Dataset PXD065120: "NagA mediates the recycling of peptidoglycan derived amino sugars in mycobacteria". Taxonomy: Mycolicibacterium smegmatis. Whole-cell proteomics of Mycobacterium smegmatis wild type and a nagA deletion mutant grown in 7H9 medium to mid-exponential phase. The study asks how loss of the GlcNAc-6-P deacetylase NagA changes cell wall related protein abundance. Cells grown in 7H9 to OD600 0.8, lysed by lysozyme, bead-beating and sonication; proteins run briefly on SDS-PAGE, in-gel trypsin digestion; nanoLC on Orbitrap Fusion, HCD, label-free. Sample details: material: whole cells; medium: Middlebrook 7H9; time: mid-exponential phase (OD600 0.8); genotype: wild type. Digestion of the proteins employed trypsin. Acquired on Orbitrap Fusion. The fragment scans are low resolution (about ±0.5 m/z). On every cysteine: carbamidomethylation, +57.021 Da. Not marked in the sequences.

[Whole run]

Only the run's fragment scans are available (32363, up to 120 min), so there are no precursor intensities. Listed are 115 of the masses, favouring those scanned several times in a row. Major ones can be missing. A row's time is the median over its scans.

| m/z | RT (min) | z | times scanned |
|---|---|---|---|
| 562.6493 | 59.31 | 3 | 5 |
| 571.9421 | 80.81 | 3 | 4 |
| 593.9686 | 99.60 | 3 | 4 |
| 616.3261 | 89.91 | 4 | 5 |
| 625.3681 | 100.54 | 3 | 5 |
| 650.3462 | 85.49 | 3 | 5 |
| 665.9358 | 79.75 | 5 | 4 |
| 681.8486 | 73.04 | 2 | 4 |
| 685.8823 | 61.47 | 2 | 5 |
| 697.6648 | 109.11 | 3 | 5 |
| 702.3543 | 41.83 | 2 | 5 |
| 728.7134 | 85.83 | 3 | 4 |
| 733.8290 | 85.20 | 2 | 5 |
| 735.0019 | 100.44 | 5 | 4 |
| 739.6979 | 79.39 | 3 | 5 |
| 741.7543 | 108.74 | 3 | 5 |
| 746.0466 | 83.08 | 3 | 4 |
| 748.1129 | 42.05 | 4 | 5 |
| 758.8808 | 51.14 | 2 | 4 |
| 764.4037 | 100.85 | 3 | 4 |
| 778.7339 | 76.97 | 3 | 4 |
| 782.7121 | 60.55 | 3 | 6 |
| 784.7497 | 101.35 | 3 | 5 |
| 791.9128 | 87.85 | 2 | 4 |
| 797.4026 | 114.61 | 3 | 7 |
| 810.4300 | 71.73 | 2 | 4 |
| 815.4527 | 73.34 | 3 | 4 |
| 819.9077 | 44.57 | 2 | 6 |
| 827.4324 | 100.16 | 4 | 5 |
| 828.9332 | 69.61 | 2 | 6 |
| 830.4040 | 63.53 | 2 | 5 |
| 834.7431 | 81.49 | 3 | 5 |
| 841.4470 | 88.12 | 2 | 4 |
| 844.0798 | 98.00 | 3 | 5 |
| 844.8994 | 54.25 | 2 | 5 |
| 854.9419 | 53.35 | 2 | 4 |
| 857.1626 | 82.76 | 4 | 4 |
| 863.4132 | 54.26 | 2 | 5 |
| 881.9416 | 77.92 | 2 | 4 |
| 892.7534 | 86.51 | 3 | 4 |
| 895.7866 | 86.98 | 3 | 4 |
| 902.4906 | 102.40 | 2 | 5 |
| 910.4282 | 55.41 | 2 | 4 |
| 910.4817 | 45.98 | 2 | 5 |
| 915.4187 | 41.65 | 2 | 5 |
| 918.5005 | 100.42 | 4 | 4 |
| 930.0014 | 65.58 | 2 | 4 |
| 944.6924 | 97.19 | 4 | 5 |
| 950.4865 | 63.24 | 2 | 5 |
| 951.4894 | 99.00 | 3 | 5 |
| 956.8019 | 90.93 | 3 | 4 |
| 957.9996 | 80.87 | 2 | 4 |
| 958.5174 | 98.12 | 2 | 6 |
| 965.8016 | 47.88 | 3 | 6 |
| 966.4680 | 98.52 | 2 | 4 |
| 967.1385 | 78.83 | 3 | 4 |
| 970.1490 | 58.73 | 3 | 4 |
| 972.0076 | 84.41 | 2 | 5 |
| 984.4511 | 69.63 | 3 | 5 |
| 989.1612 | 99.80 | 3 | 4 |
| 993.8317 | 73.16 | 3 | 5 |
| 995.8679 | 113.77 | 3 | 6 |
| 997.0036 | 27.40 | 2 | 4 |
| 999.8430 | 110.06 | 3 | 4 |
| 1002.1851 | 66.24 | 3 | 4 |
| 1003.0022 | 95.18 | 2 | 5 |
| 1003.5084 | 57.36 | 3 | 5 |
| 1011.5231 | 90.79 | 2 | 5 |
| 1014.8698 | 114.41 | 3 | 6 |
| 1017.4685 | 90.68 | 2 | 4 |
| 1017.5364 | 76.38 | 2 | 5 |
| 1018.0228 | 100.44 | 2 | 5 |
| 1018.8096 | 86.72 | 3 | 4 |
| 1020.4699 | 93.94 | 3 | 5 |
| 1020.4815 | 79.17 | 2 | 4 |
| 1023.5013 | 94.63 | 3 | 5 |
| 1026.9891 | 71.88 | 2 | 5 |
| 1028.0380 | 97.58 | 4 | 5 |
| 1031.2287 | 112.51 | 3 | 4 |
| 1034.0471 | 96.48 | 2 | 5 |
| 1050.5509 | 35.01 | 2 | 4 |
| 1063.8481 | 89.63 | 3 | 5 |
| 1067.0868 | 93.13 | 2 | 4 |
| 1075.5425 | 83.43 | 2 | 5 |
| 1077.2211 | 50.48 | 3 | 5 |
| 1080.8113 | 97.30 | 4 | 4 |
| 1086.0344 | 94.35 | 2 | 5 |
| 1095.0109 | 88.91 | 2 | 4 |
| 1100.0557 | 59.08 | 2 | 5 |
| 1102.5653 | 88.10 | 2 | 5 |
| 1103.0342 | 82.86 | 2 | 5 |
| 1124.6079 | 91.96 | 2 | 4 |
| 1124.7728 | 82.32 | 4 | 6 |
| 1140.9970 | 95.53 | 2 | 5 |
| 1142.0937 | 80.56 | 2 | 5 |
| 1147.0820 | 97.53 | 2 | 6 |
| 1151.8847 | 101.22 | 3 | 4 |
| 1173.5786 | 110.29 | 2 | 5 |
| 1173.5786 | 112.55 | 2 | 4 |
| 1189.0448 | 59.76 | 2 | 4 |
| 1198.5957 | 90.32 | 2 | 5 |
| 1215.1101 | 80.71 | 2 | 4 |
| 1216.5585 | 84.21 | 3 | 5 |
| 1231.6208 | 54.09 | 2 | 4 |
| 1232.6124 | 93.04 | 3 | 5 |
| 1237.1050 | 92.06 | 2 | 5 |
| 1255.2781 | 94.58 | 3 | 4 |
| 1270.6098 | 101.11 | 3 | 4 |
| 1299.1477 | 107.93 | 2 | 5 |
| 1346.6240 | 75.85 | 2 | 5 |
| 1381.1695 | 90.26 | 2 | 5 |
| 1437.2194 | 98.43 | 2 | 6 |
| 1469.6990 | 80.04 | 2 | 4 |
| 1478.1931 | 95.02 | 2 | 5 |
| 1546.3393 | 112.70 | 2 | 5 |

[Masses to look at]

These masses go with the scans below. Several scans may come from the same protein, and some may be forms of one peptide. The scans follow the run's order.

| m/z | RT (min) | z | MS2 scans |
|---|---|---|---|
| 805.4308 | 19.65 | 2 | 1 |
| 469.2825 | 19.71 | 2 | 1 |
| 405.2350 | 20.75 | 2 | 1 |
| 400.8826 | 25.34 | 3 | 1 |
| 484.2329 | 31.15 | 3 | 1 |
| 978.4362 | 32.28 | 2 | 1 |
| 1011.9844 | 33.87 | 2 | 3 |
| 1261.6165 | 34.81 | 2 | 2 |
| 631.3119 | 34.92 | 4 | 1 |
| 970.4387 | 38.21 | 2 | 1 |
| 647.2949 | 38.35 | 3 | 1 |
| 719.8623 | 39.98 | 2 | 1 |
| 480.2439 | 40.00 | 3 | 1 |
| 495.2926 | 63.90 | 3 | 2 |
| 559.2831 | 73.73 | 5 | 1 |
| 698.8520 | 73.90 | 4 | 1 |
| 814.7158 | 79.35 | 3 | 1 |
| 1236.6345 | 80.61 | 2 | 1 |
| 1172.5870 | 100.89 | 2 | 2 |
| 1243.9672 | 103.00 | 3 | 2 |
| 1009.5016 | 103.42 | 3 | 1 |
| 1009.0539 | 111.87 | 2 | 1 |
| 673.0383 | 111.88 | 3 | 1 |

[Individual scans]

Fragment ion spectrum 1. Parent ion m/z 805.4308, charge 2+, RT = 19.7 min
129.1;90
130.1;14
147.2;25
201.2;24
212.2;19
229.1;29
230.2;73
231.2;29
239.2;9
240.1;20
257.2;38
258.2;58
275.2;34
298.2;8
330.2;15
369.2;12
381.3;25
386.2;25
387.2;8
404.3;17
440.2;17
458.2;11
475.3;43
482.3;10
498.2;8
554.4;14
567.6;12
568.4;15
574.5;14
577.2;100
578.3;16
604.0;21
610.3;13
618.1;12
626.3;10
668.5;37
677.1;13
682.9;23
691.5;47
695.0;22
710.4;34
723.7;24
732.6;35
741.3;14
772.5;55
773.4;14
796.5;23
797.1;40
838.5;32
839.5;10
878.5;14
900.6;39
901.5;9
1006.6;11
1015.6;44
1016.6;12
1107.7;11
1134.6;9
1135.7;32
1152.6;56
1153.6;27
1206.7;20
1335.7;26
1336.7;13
Matched peaks: 577.2 y10++; 129.1 y1-H2O; 258.2 y2-NH3; 1152.6 y10; 772.5 y7; 691.5 y12++; 1015.6 y9; 475.3 y4; 900.6 y8; 257.2 y2-H2O; 668.5 b12++; 732.6 b13++; 710.4 b6; 275.2 y2; 838.5 b7; 1135.7 b10; 229.1 b2; 1153.6 y10 iso1; 1335.7 b12; 386.2 y3-H2O; 147.2 y1; 201.2 a2; 796.5 parent-H2O++; 604.0 b11++; 1206.7 b11; 212.2 b2-NH3; 404.3 y3; 440.2 b4-H2O; 330.2 b3; 773.4 y7 iso1; 574.5 y5; 1336.7 b12 iso1; 1016.6 y9 iso1; 1107.7 a10; 458.2 b4 or y4-NH3; 839.5 b7 iso1; 901.5 y8 iso1; 1134.6 y10-H2O
Suggested sequence: VETKHDKPTVAEQK, 0.99

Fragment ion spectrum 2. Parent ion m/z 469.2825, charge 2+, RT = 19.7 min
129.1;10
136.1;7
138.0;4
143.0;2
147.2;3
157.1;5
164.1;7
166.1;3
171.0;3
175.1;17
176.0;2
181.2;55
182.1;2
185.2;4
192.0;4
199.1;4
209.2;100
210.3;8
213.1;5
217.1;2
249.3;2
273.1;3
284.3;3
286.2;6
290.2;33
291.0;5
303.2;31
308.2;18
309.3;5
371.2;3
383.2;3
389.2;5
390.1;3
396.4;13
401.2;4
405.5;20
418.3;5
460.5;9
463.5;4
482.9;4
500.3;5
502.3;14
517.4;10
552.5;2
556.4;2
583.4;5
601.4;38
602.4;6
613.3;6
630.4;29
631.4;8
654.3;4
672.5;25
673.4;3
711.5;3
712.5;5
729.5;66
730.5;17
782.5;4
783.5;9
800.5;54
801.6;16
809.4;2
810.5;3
Matched peaks: 209.2 b2; 729.5 y6; 181.2 a2; 800.5 y7; 290.2 b3-H2O; 303.2 y2; 630.4 y5; 308.2 b3; 730.5 y6 iso1; 801.6 y7 iso1; 502.3 b5-H2O; 396.4 b7++; 129.1 y1-H2O; 517.4 y4; 460.5 parent-H2O++; 783.5 y7-NH3; 631.4 y5 iso1; 286.2 y2-NH3; 613.3 y5-NH3; 712.5 y6-NH3; 418.3 y3; 500.3 y4-NH3; 782.5 y7-H2O; 711.5 y6-H2O; 147.2 y1
Suggested sequence: HAVIVDRK, 0.99

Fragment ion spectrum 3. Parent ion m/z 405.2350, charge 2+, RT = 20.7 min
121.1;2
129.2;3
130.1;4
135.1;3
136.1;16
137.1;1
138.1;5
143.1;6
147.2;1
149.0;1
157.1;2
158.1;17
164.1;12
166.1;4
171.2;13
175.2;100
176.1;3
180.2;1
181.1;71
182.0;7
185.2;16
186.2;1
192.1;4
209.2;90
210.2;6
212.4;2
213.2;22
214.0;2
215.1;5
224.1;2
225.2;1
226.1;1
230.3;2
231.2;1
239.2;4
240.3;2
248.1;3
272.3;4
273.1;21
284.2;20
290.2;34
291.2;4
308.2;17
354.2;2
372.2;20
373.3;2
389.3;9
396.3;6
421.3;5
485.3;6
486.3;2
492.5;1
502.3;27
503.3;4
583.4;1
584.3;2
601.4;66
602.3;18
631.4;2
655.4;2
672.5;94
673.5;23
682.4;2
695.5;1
Against scan 2, this peptide measures about 128.10 Da lighter. Shared peaks include that scan's b2 and b3. Shifted by that mass: that scan's y2 to 175.2 (y1 here), y3 to 290.2 (y2 here), y4 to 389.3 (y3 here), y5 to 502.3 (y4 here), y6 to 601.4 (y5 here).
Matched peaks: 175.2 y1; 672.5 y6; 209.2 b2; 181.1 a2; 601.4 y5; 290.2 y2; 502.3 y4; 673.5 y6 iso1; 273.1 y2-NH3; 372.2 y3-NH3; 602.3 y5 iso1; 308.2 b3; 158.1 y1-NH3; 389.3 y3; 396.3 parent-H2O++; 485.3 y4-NH3; 421.3 b4; 503.3 y4 iso1; 272.3 y2-H2O; 373.3 y3-NH3 iso1; 157.1 y1-H2O; 486.3 y4-NH3 iso1
Suggested sequence: HAVIVDR, 0.99

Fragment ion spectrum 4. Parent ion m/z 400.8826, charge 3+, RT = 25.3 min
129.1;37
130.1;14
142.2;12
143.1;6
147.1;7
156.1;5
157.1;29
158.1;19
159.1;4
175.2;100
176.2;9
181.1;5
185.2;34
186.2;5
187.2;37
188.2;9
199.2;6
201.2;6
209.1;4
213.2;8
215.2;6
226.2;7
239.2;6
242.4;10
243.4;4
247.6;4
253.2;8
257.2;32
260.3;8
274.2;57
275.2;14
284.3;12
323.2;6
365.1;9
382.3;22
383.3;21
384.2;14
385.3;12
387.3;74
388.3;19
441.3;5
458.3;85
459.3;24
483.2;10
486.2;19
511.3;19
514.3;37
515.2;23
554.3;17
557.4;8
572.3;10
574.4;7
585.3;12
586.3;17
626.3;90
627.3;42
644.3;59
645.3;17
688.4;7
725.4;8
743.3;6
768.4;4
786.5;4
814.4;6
Matched peaks: 175.2 y1; 626.3 b5-H2O; 458.3 y4; 387.3 y3; 644.3 b5; 274.2 y2; 627.3 b5-H2O iso1; 257.2 y2-NH3; 157.1 y1-H2O; 459.3 y4 iso1; 382.3 b3-H2O; 511.3 b4-H2O; 388.3 y3 iso1; 645.3 b5 iso1; 557.4 y5; 725.4 b6-H2O; 226.2 b2-H2O; 743.3 b6; 814.4 b7; 441.3 y4-NH3
Suggested sequence: ENREDVAIVR, 0.99

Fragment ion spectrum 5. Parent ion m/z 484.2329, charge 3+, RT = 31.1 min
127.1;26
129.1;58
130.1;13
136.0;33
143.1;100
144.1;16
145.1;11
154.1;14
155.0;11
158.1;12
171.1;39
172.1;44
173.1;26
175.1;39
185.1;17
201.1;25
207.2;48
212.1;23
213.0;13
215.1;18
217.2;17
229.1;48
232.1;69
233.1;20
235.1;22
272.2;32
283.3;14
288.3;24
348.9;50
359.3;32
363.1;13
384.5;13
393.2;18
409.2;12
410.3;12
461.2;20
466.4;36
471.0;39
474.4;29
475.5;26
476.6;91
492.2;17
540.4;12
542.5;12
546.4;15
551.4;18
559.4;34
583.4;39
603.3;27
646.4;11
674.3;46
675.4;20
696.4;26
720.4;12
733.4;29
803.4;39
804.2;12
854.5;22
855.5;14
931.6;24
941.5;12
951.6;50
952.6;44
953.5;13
Matched peaks: 674.3 y6; 583.4 y10++; 175.1 y1; 803.4 y7; 466.4 y8++; 359.3 y3; 474.4 y4; 603.3 y5; 288.3 y2; 931.6 y8; 675.4 y6 iso1; 492.2 a5; 158.1 y1-NH3; 804.2 y7 iso1
Suggested sequence: GDISM[Oxidation]KEAEDALR, 0.99

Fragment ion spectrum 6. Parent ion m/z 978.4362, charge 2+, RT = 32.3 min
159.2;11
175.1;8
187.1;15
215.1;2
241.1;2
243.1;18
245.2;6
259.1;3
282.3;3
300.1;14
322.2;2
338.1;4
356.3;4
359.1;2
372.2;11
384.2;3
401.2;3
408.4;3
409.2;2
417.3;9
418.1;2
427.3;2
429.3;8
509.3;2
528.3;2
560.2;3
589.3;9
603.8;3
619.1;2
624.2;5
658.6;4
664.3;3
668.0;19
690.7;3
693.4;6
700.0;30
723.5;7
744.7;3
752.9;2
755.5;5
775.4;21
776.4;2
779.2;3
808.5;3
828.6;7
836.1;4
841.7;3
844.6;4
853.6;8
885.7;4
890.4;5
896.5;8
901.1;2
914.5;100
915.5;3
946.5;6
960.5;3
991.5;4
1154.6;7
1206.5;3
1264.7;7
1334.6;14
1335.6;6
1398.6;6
Matched peaks: 700.0 y12++; 775.4 y7; 243.1 y2-H2O; 187.1 b2; 300.1 b3; 159.2 a2; 417.3 y3; 589.3 y5; 896.5 b16-H2O++; 429.3 b4; 1154.6 y10; 1398.6 y12; 890.4 y8; 991.5 y9; 282.3 b3-H2O; 401.2 a4; 418.1 y3 iso1; 776.4 y7 iso1
Suggested sequence: SVLEEPM[Oxidation]YTDGEGDRNK, 0.99

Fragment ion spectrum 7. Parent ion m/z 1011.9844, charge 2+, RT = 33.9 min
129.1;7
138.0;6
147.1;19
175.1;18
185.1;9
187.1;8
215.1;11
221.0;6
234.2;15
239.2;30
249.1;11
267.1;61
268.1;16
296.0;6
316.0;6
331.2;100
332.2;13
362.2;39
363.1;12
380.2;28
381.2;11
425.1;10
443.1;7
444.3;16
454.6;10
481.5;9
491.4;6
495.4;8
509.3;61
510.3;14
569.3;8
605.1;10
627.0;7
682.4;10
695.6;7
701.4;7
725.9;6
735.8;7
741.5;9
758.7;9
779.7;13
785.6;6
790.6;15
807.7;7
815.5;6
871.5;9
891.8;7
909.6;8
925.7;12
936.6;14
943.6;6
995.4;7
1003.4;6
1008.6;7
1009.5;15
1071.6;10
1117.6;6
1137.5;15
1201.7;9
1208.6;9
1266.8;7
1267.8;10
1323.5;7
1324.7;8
Matched peaks: 331.2 y3; 267.1 b2; 509.3 b4; 362.2 b3-H2O; 239.2 a2; 380.2 b3; 147.1 y1; 444.3 y4; 790.6 b14++; 1137.5 b10; 234.2 y2; 510.3 b4 iso1; 363.1 b3-H2O iso1; 249.1 b2-H2O; 682.4 y6-H2O; 1201.7 y11; 1208.6 b11; 909.6 b8; 569.3 b10++; 129.1 y1-H2O; 1008.6 b9; 1323.5 b12; 815.5 y7; 943.6 y17++
Suggested sequence: HEIEPSESVEADQQIPSK, 0.99

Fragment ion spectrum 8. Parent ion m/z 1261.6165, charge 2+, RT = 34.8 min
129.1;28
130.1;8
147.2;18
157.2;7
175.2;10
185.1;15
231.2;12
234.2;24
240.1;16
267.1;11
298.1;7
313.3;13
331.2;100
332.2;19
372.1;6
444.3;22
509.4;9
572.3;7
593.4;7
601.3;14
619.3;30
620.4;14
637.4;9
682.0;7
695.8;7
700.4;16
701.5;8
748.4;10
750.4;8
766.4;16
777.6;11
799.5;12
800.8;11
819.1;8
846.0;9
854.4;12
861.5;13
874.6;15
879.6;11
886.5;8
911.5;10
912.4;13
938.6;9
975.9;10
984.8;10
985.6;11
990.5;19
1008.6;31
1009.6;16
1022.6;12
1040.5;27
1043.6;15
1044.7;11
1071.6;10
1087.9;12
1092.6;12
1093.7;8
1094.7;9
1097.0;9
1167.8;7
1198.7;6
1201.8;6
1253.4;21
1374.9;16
Against scan 7, this peptide measures about 499.26 Da heavier. The peaks in common include scan 7's y1, y2, y3, y4 and y11. Moved by the same mass, divided by the ion's charge: scan 7's b2 to 766.4 (b6 here), b3 to 879.6 (b7 here), b4 to 1008.6 (b8 here), b10++ to 819.1 (b14++ here).
Matched peaks: 331.2 y3; 1008.6 b8; 619.3 b5-H2O; 129.1 y1-H2O; 234.2 y2; 444.3 y4; 990.5 b8-H2O; 147.2 y1; 700.4 y6; 1009.6 b8 iso1; 766.4 b6; 601.3 y11++; 313.3 y3-H2O; 861.5 b7-H2O; 854.4 b15++; 879.6 b7; 748.4 b6-H2O; 637.4 b5; 701.5 y6 iso1; 886.5 y8; 819.1 b14++; 572.3 y5; 372.1 b3; 1201.8 y11
Suggested sequence: ELEKHEIEPSESVEADQQIPSK, 0.99

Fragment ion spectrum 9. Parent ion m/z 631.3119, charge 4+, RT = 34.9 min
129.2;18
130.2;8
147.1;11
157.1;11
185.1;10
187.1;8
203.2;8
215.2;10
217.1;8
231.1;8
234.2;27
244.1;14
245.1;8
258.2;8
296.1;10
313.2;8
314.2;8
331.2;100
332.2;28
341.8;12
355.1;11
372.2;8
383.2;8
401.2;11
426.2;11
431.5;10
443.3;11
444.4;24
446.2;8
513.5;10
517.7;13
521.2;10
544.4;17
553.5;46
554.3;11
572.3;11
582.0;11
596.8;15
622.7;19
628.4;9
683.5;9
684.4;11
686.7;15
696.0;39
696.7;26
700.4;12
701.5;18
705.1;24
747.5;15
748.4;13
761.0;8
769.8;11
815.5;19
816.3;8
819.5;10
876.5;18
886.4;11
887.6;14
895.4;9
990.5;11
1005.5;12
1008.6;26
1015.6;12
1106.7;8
Same neutral mass as scan 8, at another charge and at about the same time. Shared peaks include scan 8's b8, y1, y2, y3, y4, y5, y6 and y8.
Matched peaks: 331.2 y3; 553.5 b9++; 696.0 b12-H2O++; 234.2 y2; 1008.6 b8; 444.4 y4; 705.1 b12++; 815.5 y7; 129.2 y1-H2O; 596.8 b10++; 1015.6 y9; 700.4 y6; 886.4 y8; 572.3 y5; 147.1 y1; 215.2 a2; 372.2 b3; 313.2 y3-H2O; 761.0 y20+++; 816.3 y7 iso1; 217.1 y2-NH3
Suggested sequence: ELEKHEIEPSESVEADQQIPSK, 0.99

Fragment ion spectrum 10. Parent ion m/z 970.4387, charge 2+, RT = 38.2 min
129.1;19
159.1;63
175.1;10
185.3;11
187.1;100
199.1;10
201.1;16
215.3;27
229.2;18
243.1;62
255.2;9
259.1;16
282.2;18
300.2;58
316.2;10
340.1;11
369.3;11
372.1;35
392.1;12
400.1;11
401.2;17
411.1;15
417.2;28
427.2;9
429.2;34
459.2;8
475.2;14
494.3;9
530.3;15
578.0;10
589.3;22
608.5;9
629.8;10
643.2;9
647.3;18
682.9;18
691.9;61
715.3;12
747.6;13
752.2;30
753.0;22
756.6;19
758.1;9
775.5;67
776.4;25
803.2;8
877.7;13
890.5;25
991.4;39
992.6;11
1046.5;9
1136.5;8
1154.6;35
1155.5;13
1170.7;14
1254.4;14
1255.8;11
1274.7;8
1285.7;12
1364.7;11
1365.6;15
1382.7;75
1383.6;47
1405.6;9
Relative to scan 6, the neutral mass is about 15.99 Da lighter. Shared peaks include scan 6's b3, b4, y3, y5, y7, y8, y9 and y10. Shifted by that mass, divided by the ion's charge: that scan's y12 to 1382.7, y12++ to 691.9.
Matched peaks: 187.1 b2; 1382.7 y12; 775.5 y7; 159.1 a2; 243.1 y2-H2O; 691.9 y12++; 300.2 b3; 1383.6 y12 iso1; 991.4 y9; 1154.6 y10; 429.2 b4; 417.2 y3; 890.5 y8; 776.4 y7 iso1; 589.3 y5; 756.6 y13++; 129.1 y1-H2O; 282.2 b3-H2O; 401.2 a4; 1365.6 y12-NH3; 530.3 a5; 1155.5 y10 iso1; 877.7 y15++; 1285.7 y11; 992.6 y9 iso1; 1364.7 y12-H2O; 578.0 y10++; 1136.5 y10-H2O
Suggested sequence: SVLEEPMYTDGEGDRNK, 0.99

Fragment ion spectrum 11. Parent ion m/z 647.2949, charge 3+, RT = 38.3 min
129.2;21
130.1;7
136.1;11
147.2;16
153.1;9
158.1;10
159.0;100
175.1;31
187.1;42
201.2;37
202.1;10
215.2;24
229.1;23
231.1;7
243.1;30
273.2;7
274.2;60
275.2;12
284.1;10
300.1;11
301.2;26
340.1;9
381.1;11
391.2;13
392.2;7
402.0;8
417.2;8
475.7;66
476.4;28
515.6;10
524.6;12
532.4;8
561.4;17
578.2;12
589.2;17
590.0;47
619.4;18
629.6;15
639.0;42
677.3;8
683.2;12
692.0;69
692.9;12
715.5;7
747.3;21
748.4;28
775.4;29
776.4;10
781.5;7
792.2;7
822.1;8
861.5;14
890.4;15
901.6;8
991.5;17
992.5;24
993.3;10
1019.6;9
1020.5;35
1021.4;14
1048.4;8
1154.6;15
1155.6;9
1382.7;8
Same neutral mass as scan 10, in a different charge state and at about the same time. Recurring here: that scan's y5, y7, y8, y9, y10, y10++, y12 and y12++.
Matched peaks: 159.0 a2; 692.0 y12++; 475.7 b8++; 187.1 b2; 243.1 y2-H2O; 775.4 y7; 215.2 b4++; 129.2 y1-H2O; 747.3 y13-H2O++; 589.2 y5; 991.5 y9; 147.2 y1; 1154.6 y10; 890.4 y8; 578.2 y10++; 136.1 immonium Y; 300.1 b3; 776.4 y7 iso1; 1155.6 y10 iso1; 417.2 y3; 532.4 y4; 1382.7 y12
Suggested sequence: SVLEEPMYTDGEGDRNK, 0.99

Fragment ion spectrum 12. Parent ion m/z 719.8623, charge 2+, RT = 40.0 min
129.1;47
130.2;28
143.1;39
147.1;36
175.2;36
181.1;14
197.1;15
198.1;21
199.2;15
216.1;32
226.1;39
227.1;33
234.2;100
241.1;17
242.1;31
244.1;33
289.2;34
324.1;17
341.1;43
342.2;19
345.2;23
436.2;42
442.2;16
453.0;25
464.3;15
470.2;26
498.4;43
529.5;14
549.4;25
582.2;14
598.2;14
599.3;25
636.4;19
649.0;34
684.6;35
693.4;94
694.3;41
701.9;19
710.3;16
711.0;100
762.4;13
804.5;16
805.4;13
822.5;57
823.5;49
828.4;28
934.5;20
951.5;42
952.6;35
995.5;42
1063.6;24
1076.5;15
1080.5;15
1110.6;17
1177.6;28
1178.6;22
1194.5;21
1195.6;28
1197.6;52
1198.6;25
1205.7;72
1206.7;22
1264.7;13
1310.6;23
Matched peaks: 234.2 y2; 711.0 parent-H2O++; 1205.7 b11; 1197.6 y10; 129.1 y1-H2O; 498.4 y8++; 995.5 y8; 143.1 b2; 147.1 y1; 684.6 y12++; 649.0 y11++; 242.1 b3; 828.4 b8; 1177.6 a11; 599.3 y10++; 1198.6 y10 iso1; 345.2 y3-H2O; 1206.7 b11 iso1; 1110.6 y9; 464.3 y4; 1076.5 b10; 1264.7 a12
Suggested sequence: AAVSDIRDFTESK, 0.99

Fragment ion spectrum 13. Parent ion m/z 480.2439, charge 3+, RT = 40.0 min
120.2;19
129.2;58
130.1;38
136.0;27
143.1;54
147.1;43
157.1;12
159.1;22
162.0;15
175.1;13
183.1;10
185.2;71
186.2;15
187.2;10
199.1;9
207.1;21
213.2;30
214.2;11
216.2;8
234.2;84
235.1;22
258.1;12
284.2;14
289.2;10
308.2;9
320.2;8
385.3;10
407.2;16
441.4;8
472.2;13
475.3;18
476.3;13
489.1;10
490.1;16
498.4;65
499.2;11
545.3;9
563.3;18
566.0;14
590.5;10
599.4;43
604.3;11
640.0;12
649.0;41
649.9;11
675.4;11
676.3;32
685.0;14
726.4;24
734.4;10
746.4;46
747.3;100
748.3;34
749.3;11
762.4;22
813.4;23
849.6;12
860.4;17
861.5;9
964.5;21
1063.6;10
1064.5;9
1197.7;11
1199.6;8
Same neutral mass as scan 12, at another charge and at about the same time. Shared peaks include scan 12's b2, y1, y2, y8++, y10, y10++ and y11++.
Matched peaks: 234.2 y2; 498.4 y8++; 129.2 y1-H2O; 143.1 b2; 147.1 y1; 599.4 y10++; 649.0 y11++; 726.4 y6; 120.2 immonium F; 1197.7 y10; 216.2 y2-H2O
Suggested sequence: AAVSDIRDFTESK, 0.99

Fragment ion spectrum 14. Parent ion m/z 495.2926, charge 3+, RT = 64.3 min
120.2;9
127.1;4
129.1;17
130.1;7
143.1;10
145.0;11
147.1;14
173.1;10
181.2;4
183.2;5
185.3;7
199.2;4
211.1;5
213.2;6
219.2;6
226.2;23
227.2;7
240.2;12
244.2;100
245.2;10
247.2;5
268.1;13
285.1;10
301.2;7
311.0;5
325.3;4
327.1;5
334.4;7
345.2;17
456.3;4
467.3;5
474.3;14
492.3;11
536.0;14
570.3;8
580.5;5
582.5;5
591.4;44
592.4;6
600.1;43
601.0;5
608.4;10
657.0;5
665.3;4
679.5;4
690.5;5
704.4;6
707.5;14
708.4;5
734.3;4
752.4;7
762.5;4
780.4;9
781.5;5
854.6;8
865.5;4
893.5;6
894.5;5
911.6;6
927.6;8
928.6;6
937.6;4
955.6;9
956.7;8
Matched peaks: 244.2 y2; 591.4 y5; 600.1 y10++; 226.2 y2-H2O; 345.2 y3; 129.1 y1-H2O; 147.1 y1; 536.0 y9++; 474.3 y4-H2O; 268.1 b3-H2O; 145.0 a2; 492.3 y4; 173.1 b2; 780.4 b7; 120.2 immonium F; 570.3 b5; 334.4 b6++; 704.4 y6; 893.5 b8; 592.4 y5 iso1; 781.5 b7 iso1
Suggested sequence: DGIQRPLIVFTPK, 0.99

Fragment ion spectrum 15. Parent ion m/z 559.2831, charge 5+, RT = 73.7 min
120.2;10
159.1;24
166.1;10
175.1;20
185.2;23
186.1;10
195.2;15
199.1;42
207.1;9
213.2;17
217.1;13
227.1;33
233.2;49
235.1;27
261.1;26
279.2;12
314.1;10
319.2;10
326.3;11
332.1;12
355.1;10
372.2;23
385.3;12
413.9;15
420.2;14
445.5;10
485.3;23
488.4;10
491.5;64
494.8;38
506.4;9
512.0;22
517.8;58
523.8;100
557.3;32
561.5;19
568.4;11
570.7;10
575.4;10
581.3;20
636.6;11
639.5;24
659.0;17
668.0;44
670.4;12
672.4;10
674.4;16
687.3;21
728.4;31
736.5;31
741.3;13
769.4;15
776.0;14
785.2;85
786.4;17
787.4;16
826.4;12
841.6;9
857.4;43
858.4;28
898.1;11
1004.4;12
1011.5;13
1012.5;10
Matched peaks: 523.8 y15+++; 785.2 y15++; 491.5 y14+++; 668.0 y13++; 857.4 a8; 557.3 y5; 736.5 y14++; 639.5 y12++; 159.1 immonium W; 485.3 b4; 372.2 b3; 687.3 b6; 175.1 y1; 413.9 y8++; 769.4 y7; 420.2 y4; 1011.5 y10; 826.4 y8; 279.2 y5++; 385.3 y7++; 898.1 y17++; 319.2 y3; 672.4 y6; 355.1 b3-NH3; 506.4 y10++; 841.6 y16++
Suggested sequence: WGQLSDVVLLLPHGHEGQGPDHTSGR, 0.99

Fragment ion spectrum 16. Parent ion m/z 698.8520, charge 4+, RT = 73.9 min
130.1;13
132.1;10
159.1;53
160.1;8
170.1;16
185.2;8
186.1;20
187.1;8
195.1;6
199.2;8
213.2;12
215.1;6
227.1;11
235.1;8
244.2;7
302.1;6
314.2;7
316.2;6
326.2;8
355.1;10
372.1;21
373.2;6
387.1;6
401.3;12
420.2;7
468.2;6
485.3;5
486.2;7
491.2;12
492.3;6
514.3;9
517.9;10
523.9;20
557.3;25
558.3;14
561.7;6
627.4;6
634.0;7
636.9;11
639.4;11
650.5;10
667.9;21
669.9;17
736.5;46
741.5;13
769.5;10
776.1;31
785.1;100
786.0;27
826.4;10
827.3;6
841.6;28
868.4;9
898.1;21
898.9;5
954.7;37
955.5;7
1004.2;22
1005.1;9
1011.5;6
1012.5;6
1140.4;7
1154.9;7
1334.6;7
The same neutral mass as scan 15, at another charge and at about the same time. Shared peaks include scan 15's y10, y12++, y13++, y14++, y15++, y15+++, y16++ and y17++.
Matched peaks: 785.1 y15++; 159.1 immonium W; 736.5 y14++; 954.7 y18++; 776.1 y15-H2O++; 841.6 y16++; 557.3 y5; 1004.2 y19++; 372.1 b3; 667.9 y13++; 898.1 y17++; 523.9 y15+++; 636.9 y18+++; 639.4 y12++; 826.4 y8; 769.5 y7; 355.1 b3-NH3; 868.4 b8-NH3; 1140.4 y11; 420.2 y4; 1154.9 y22++; 244.2 b2; 1334.6 y13; 827.3 y8 iso1; 1011.5 y10; 468.2 b4-NH3; 302.1 y3-NH3; 215.1 y2-NH3; 373.2 b3 iso1; 485.3 b4
Suggested sequence: WGQLSDVVLLLPHGHEGQGPDHTSGR, 0.99

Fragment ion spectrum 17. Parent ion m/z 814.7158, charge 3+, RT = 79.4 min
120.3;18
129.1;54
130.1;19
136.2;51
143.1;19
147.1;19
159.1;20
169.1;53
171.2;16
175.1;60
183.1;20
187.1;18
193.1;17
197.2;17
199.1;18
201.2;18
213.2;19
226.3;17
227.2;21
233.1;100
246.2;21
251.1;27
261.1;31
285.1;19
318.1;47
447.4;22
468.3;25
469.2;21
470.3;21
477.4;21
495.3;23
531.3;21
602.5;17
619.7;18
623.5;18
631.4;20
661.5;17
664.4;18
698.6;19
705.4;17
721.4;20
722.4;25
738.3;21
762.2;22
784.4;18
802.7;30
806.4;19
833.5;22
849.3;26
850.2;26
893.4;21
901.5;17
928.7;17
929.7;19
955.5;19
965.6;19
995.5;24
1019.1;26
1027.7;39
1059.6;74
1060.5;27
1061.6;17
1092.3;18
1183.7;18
Matched peaks: 233.1 a2; 1059.6 y9; 175.1 y1; 318.1 b3; 1027.7 y18++; 261.1 b2; 1060.5 y9 iso1; 468.3 b5-H2O; 833.5 y7; 762.2 y6; 531.3 y4; 246.2 y2; 159.1 immonium W; 602.5 y5
Suggested sequence: M[Oxidation]IGAPIFHVNGDDPEACAWVAR, 0.99

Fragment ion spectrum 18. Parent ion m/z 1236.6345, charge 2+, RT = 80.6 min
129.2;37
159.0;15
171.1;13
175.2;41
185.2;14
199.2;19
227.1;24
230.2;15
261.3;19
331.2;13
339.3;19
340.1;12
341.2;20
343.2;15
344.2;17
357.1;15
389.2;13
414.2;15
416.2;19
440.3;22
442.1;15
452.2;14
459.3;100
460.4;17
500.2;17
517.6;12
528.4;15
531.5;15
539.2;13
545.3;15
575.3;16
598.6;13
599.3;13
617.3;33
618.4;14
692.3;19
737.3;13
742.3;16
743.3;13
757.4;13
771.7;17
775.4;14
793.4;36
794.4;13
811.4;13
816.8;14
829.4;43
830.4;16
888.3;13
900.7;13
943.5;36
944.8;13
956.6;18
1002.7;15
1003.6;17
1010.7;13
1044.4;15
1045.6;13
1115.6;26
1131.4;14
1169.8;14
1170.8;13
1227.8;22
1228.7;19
Matched peaks: 459.3 y5; 829.4 y9; 129.2 y1-H2O; 943.5 y10; 793.4 b7; 617.3 y7; 1115.6 y12; 1227.8 parent-H2O++; 261.3 y3; 692.3 b6; 416.2 b4; 1228.7 y13; 344.2 y4-H2O; 1003.6 b9; 460.4 y5 iso1; 830.4 y9 iso1; 545.3 b5; 230.2 b2; 618.4 y7 iso1; 775.4 b7-H2O; 794.4 b7 iso1; 599.3 y7-H2O
Suggested sequence: KTGEEFTPLQLLATNPDGTPTGGK, 0.99

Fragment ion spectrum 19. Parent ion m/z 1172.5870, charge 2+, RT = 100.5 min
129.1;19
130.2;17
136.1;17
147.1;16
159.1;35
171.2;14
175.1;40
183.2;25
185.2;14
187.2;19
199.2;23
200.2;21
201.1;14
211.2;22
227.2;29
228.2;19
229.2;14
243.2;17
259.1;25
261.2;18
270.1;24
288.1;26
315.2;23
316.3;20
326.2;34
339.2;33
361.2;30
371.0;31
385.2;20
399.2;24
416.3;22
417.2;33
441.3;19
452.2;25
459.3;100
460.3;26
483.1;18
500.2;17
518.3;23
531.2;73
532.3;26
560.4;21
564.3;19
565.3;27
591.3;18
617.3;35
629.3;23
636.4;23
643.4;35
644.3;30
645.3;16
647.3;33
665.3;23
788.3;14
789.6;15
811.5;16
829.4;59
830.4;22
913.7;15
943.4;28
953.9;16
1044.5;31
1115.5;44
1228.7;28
Relative to scan 18, the neutral mass is about 128.09 Da lighter. Shared peaks include that scan's y3, y5, y7, y9, y10, y12 and y13. Moved by the same mass: scan 18's b4 to 288.1 (b3 here), b5 to 417.2 (b4 here), b6 to 564.3 (b5 here), b7 to 665.3 (b6 here).
Matched peaks: 459.3 y5; 829.4 y9; 1115.5 y12; 617.3 y7; 159.1 b2; 647.3 b6-H2O; 417.2 b4; 1044.5 y11; 1228.7 y13; 943.4 y10; 288.1 b3; 460.3 y5 iso1; 270.1 b3-H2O; 399.2 b4-H2O; 665.3 b6; 830.4 y9 iso1; 560.4 y6; 564.3 b5; 441.3 y5-H2O; 129.1 y1-H2O; 261.2 y3; 243.2 y3-H2O; 147.1 y1
Suggested sequence: TGEEFTPLQLLATNPDGTPTGGK, 0.99

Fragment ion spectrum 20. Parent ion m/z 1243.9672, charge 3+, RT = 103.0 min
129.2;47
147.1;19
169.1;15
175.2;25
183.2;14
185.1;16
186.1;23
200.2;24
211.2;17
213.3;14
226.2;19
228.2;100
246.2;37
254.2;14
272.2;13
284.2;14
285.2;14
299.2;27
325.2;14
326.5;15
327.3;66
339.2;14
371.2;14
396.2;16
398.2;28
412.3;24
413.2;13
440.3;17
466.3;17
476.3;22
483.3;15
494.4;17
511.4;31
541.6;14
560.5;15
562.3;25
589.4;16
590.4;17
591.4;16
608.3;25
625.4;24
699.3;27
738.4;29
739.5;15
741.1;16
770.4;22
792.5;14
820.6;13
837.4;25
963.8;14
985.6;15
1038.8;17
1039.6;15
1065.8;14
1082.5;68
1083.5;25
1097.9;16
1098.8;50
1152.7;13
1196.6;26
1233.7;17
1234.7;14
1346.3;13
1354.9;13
Matched peaks: 228.2 b2; 1082.5 y11; 327.3 b3; 129.2 y1-H2O; 246.2 y2; 511.4 b5; 738.4 b7; 299.2 a3; 699.3 y7; 1196.6 y12; 1083.5 y11 iso1; 837.4 b8; 562.3 y6; 200.2 a2; 625.4 b6; 770.4 y8; 147.1 y1; 211.2 b2-NH3; 440.3 b4; 741.1 y15++; 560.5 b11++; 985.6 y10; 483.3 a5; 739.5 b7 iso1; 1354.9 y25++; 820.6 b8-NH3
Suggested sequence: LNVLANIVGKPYSQIFSEFEGNLNPSQAHGSGDVK, 0.99

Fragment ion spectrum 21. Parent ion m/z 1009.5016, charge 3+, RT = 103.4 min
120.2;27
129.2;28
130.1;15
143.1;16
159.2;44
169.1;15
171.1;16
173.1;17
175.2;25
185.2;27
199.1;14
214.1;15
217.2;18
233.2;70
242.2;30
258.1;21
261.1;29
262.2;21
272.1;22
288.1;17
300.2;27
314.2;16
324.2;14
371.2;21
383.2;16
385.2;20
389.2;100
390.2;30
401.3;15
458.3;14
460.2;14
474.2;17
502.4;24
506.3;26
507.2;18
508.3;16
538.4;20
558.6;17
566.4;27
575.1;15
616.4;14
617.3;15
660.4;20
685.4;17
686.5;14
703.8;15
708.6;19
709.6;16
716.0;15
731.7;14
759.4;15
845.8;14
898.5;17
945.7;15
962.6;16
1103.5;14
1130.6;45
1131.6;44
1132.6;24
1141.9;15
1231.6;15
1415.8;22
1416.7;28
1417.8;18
Matched peaks: 389.2 b3; 233.2 a2; 1130.6 y9; 159.2 immonium W; 390.2 b3 iso1; 261.1 b2; 175.2 y1; 502.4 b4; 1415.8 y12; 371.2 b3-H2O; 538.4 y4; 708.6 y12++; 288.1 y2; 685.4 y5; 898.5 b16++; 962.6 y7; 759.4 b6; 401.3 y3; 1231.6 y10; 616.4 y10++
Suggested sequence: FLQLWAEGSM[Oxidation]TIAM[Oxidation]PSTPANYFHLLR, 0.99

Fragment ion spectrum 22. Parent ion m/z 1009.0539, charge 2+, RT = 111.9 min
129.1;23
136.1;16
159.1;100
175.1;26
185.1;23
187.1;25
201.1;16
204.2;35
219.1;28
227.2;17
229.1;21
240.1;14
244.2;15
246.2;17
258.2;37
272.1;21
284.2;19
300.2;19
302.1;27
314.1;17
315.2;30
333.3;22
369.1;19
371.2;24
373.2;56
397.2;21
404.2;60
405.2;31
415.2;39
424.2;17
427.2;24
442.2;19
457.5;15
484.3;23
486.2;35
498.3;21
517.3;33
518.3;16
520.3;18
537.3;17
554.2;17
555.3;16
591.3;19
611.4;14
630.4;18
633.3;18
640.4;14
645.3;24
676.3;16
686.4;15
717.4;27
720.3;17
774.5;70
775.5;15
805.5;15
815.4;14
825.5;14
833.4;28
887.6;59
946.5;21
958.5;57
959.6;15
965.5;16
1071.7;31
Matched peaks: 159.1 immonium W; 774.5 y8; 404.2 y4; 887.6 y9; 958.5 y10; 415.2 b3; 204.2 y2; 486.2 b4; 517.3 y5; 1071.7 y11; 315.2 y3-H2O; 833.4 b7; 717.4 y7; 187.1 y2-NH3; 129.1 y1-H2O; 333.3 y3; 397.2 b3-H2O; 946.5 b8; 229.1 b2; 630.4 y6; 633.3 b5; 201.1 a2; 676.3 a6; 775.5 y8 iso1; 686.4 b6-H2O; 959.6 y10 iso1; 805.5 a7; 815.4 b7-H2O
Suggested sequence: IDWAFAELLALGSLIAEGK, 0.99

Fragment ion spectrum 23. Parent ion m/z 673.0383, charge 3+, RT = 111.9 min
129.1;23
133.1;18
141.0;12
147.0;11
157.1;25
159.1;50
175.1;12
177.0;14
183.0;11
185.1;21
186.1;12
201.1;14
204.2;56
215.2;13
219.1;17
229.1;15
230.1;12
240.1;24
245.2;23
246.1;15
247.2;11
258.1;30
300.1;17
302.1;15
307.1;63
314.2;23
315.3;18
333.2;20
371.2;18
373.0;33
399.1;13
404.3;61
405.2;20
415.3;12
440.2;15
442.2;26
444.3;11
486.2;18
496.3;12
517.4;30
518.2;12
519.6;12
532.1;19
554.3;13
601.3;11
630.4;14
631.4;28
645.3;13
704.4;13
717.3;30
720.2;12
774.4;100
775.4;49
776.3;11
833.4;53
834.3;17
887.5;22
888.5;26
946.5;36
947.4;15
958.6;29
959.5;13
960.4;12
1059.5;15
Same neutral mass as scan 22, in a different charge state and at about the same time. Shared peaks include that scan's y3, y4, y5, y6, y7, y8, y9 and y10.
Matched peaks: 774.4 y8; 404.3 y4; 204.2 y2; 833.4 b7; 159.1 immonium W; 775.4 y8 iso1; 946.5 b8; 717.3 y7; 517.4 y5; 958.6 y10; 129.1 y1-H2O; 887.5 y9; 333.2 y3; 405.2 y4 iso1; 486.2 b4; 834.3 b7 iso1; 229.1 b2; 1059.5 b9; 947.4 b8 iso1; 630.4 y6; 201.1 a2; 704.4 b6; 959.5 y10 iso1; 518.2 y5 iso1; 415.3 b3; 444.3 y9++; 147.0 y1
Suggested sequence: IDWAFAELLALGSLIAEGK, 0.99

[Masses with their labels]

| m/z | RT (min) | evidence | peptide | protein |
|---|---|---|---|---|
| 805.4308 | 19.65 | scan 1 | VETKHDKPTVAEQK | kgd |
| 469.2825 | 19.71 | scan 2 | HAVIVDRK | kgd |
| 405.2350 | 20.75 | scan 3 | HAVIVDR | kgd |
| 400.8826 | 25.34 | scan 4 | ENREDVAIVR | kgd |
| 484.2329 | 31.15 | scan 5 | GDISM[Oxidation]KEAEDALR | kgd |
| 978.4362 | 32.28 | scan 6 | SVLEEPM[Oxidation]YTDGEGDRNK | kgd |
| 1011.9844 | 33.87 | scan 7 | HEIEPSESVEADQQIPSK | kgd |
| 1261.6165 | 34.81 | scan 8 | ELEKHEIEPSESVEADQQIPSK | kgd |
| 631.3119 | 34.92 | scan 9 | ELEKHEIEPSESVEADQQIPSK | kgd |
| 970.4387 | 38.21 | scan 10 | SVLEEPMYTDGEGDRNK | kgd |
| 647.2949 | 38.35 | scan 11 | SVLEEPMYTDGEGDRNK | kgd |
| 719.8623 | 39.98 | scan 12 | AAVSDIRDFTESK | kgd |
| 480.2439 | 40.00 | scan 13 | AAVSDIRDFTESK | kgd |
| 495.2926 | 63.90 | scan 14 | DGIQRPLIVFTPK | kgd |
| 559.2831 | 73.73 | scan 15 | WGQLSDVVLLLPHGHEGQGPDHTSGR | kgd |
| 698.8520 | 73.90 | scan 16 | WGQLSDVVLLLPHGHEGQGPDHTSGR | kgd |
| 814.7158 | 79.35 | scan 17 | M[Oxidation]IGAPIFHVNGDDPEACAWVAR | kgd |
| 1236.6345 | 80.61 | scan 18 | KTGEEFTPLQLLATNPDGTPTGGK | kgd |
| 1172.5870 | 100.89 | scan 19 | TGEEFTPLQLLATNPDGTPTGGK | kgd |
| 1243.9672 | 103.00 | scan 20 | LNVLANIVGKPYSQIFSEFEGNLNPSQAHGSGDVK | kgd |
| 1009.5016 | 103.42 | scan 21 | FLQLWAEGSM[Oxidation]TIAM[Oxidation]PSTPANYFHLLR | kgd |
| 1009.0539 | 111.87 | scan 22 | IDWAFAELLALGSLIAEGK | kgd |
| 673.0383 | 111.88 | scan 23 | IDWAFAELLALGSLIAEGK | kgd |

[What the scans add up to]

- Scans 1, 2, 3, 4, 5, 6, 7, 8, 9, 10, 11, 12, 13, 14, 15, 16, 17, 18, 19, 20, 21, 22 and 23: 17 peptides of Multifunctional 2-oxoglutarate metabolism enzyme (kgd, A0R2B1). These scans cover residues 467-480, 543-577, 701-722, 782-794, 809-830, 876-894, 912-942, 999-1024, 1028-1053, 1058-1070, 1077-1089, 1092-1108 and 1130-1139 of its 1227 residues.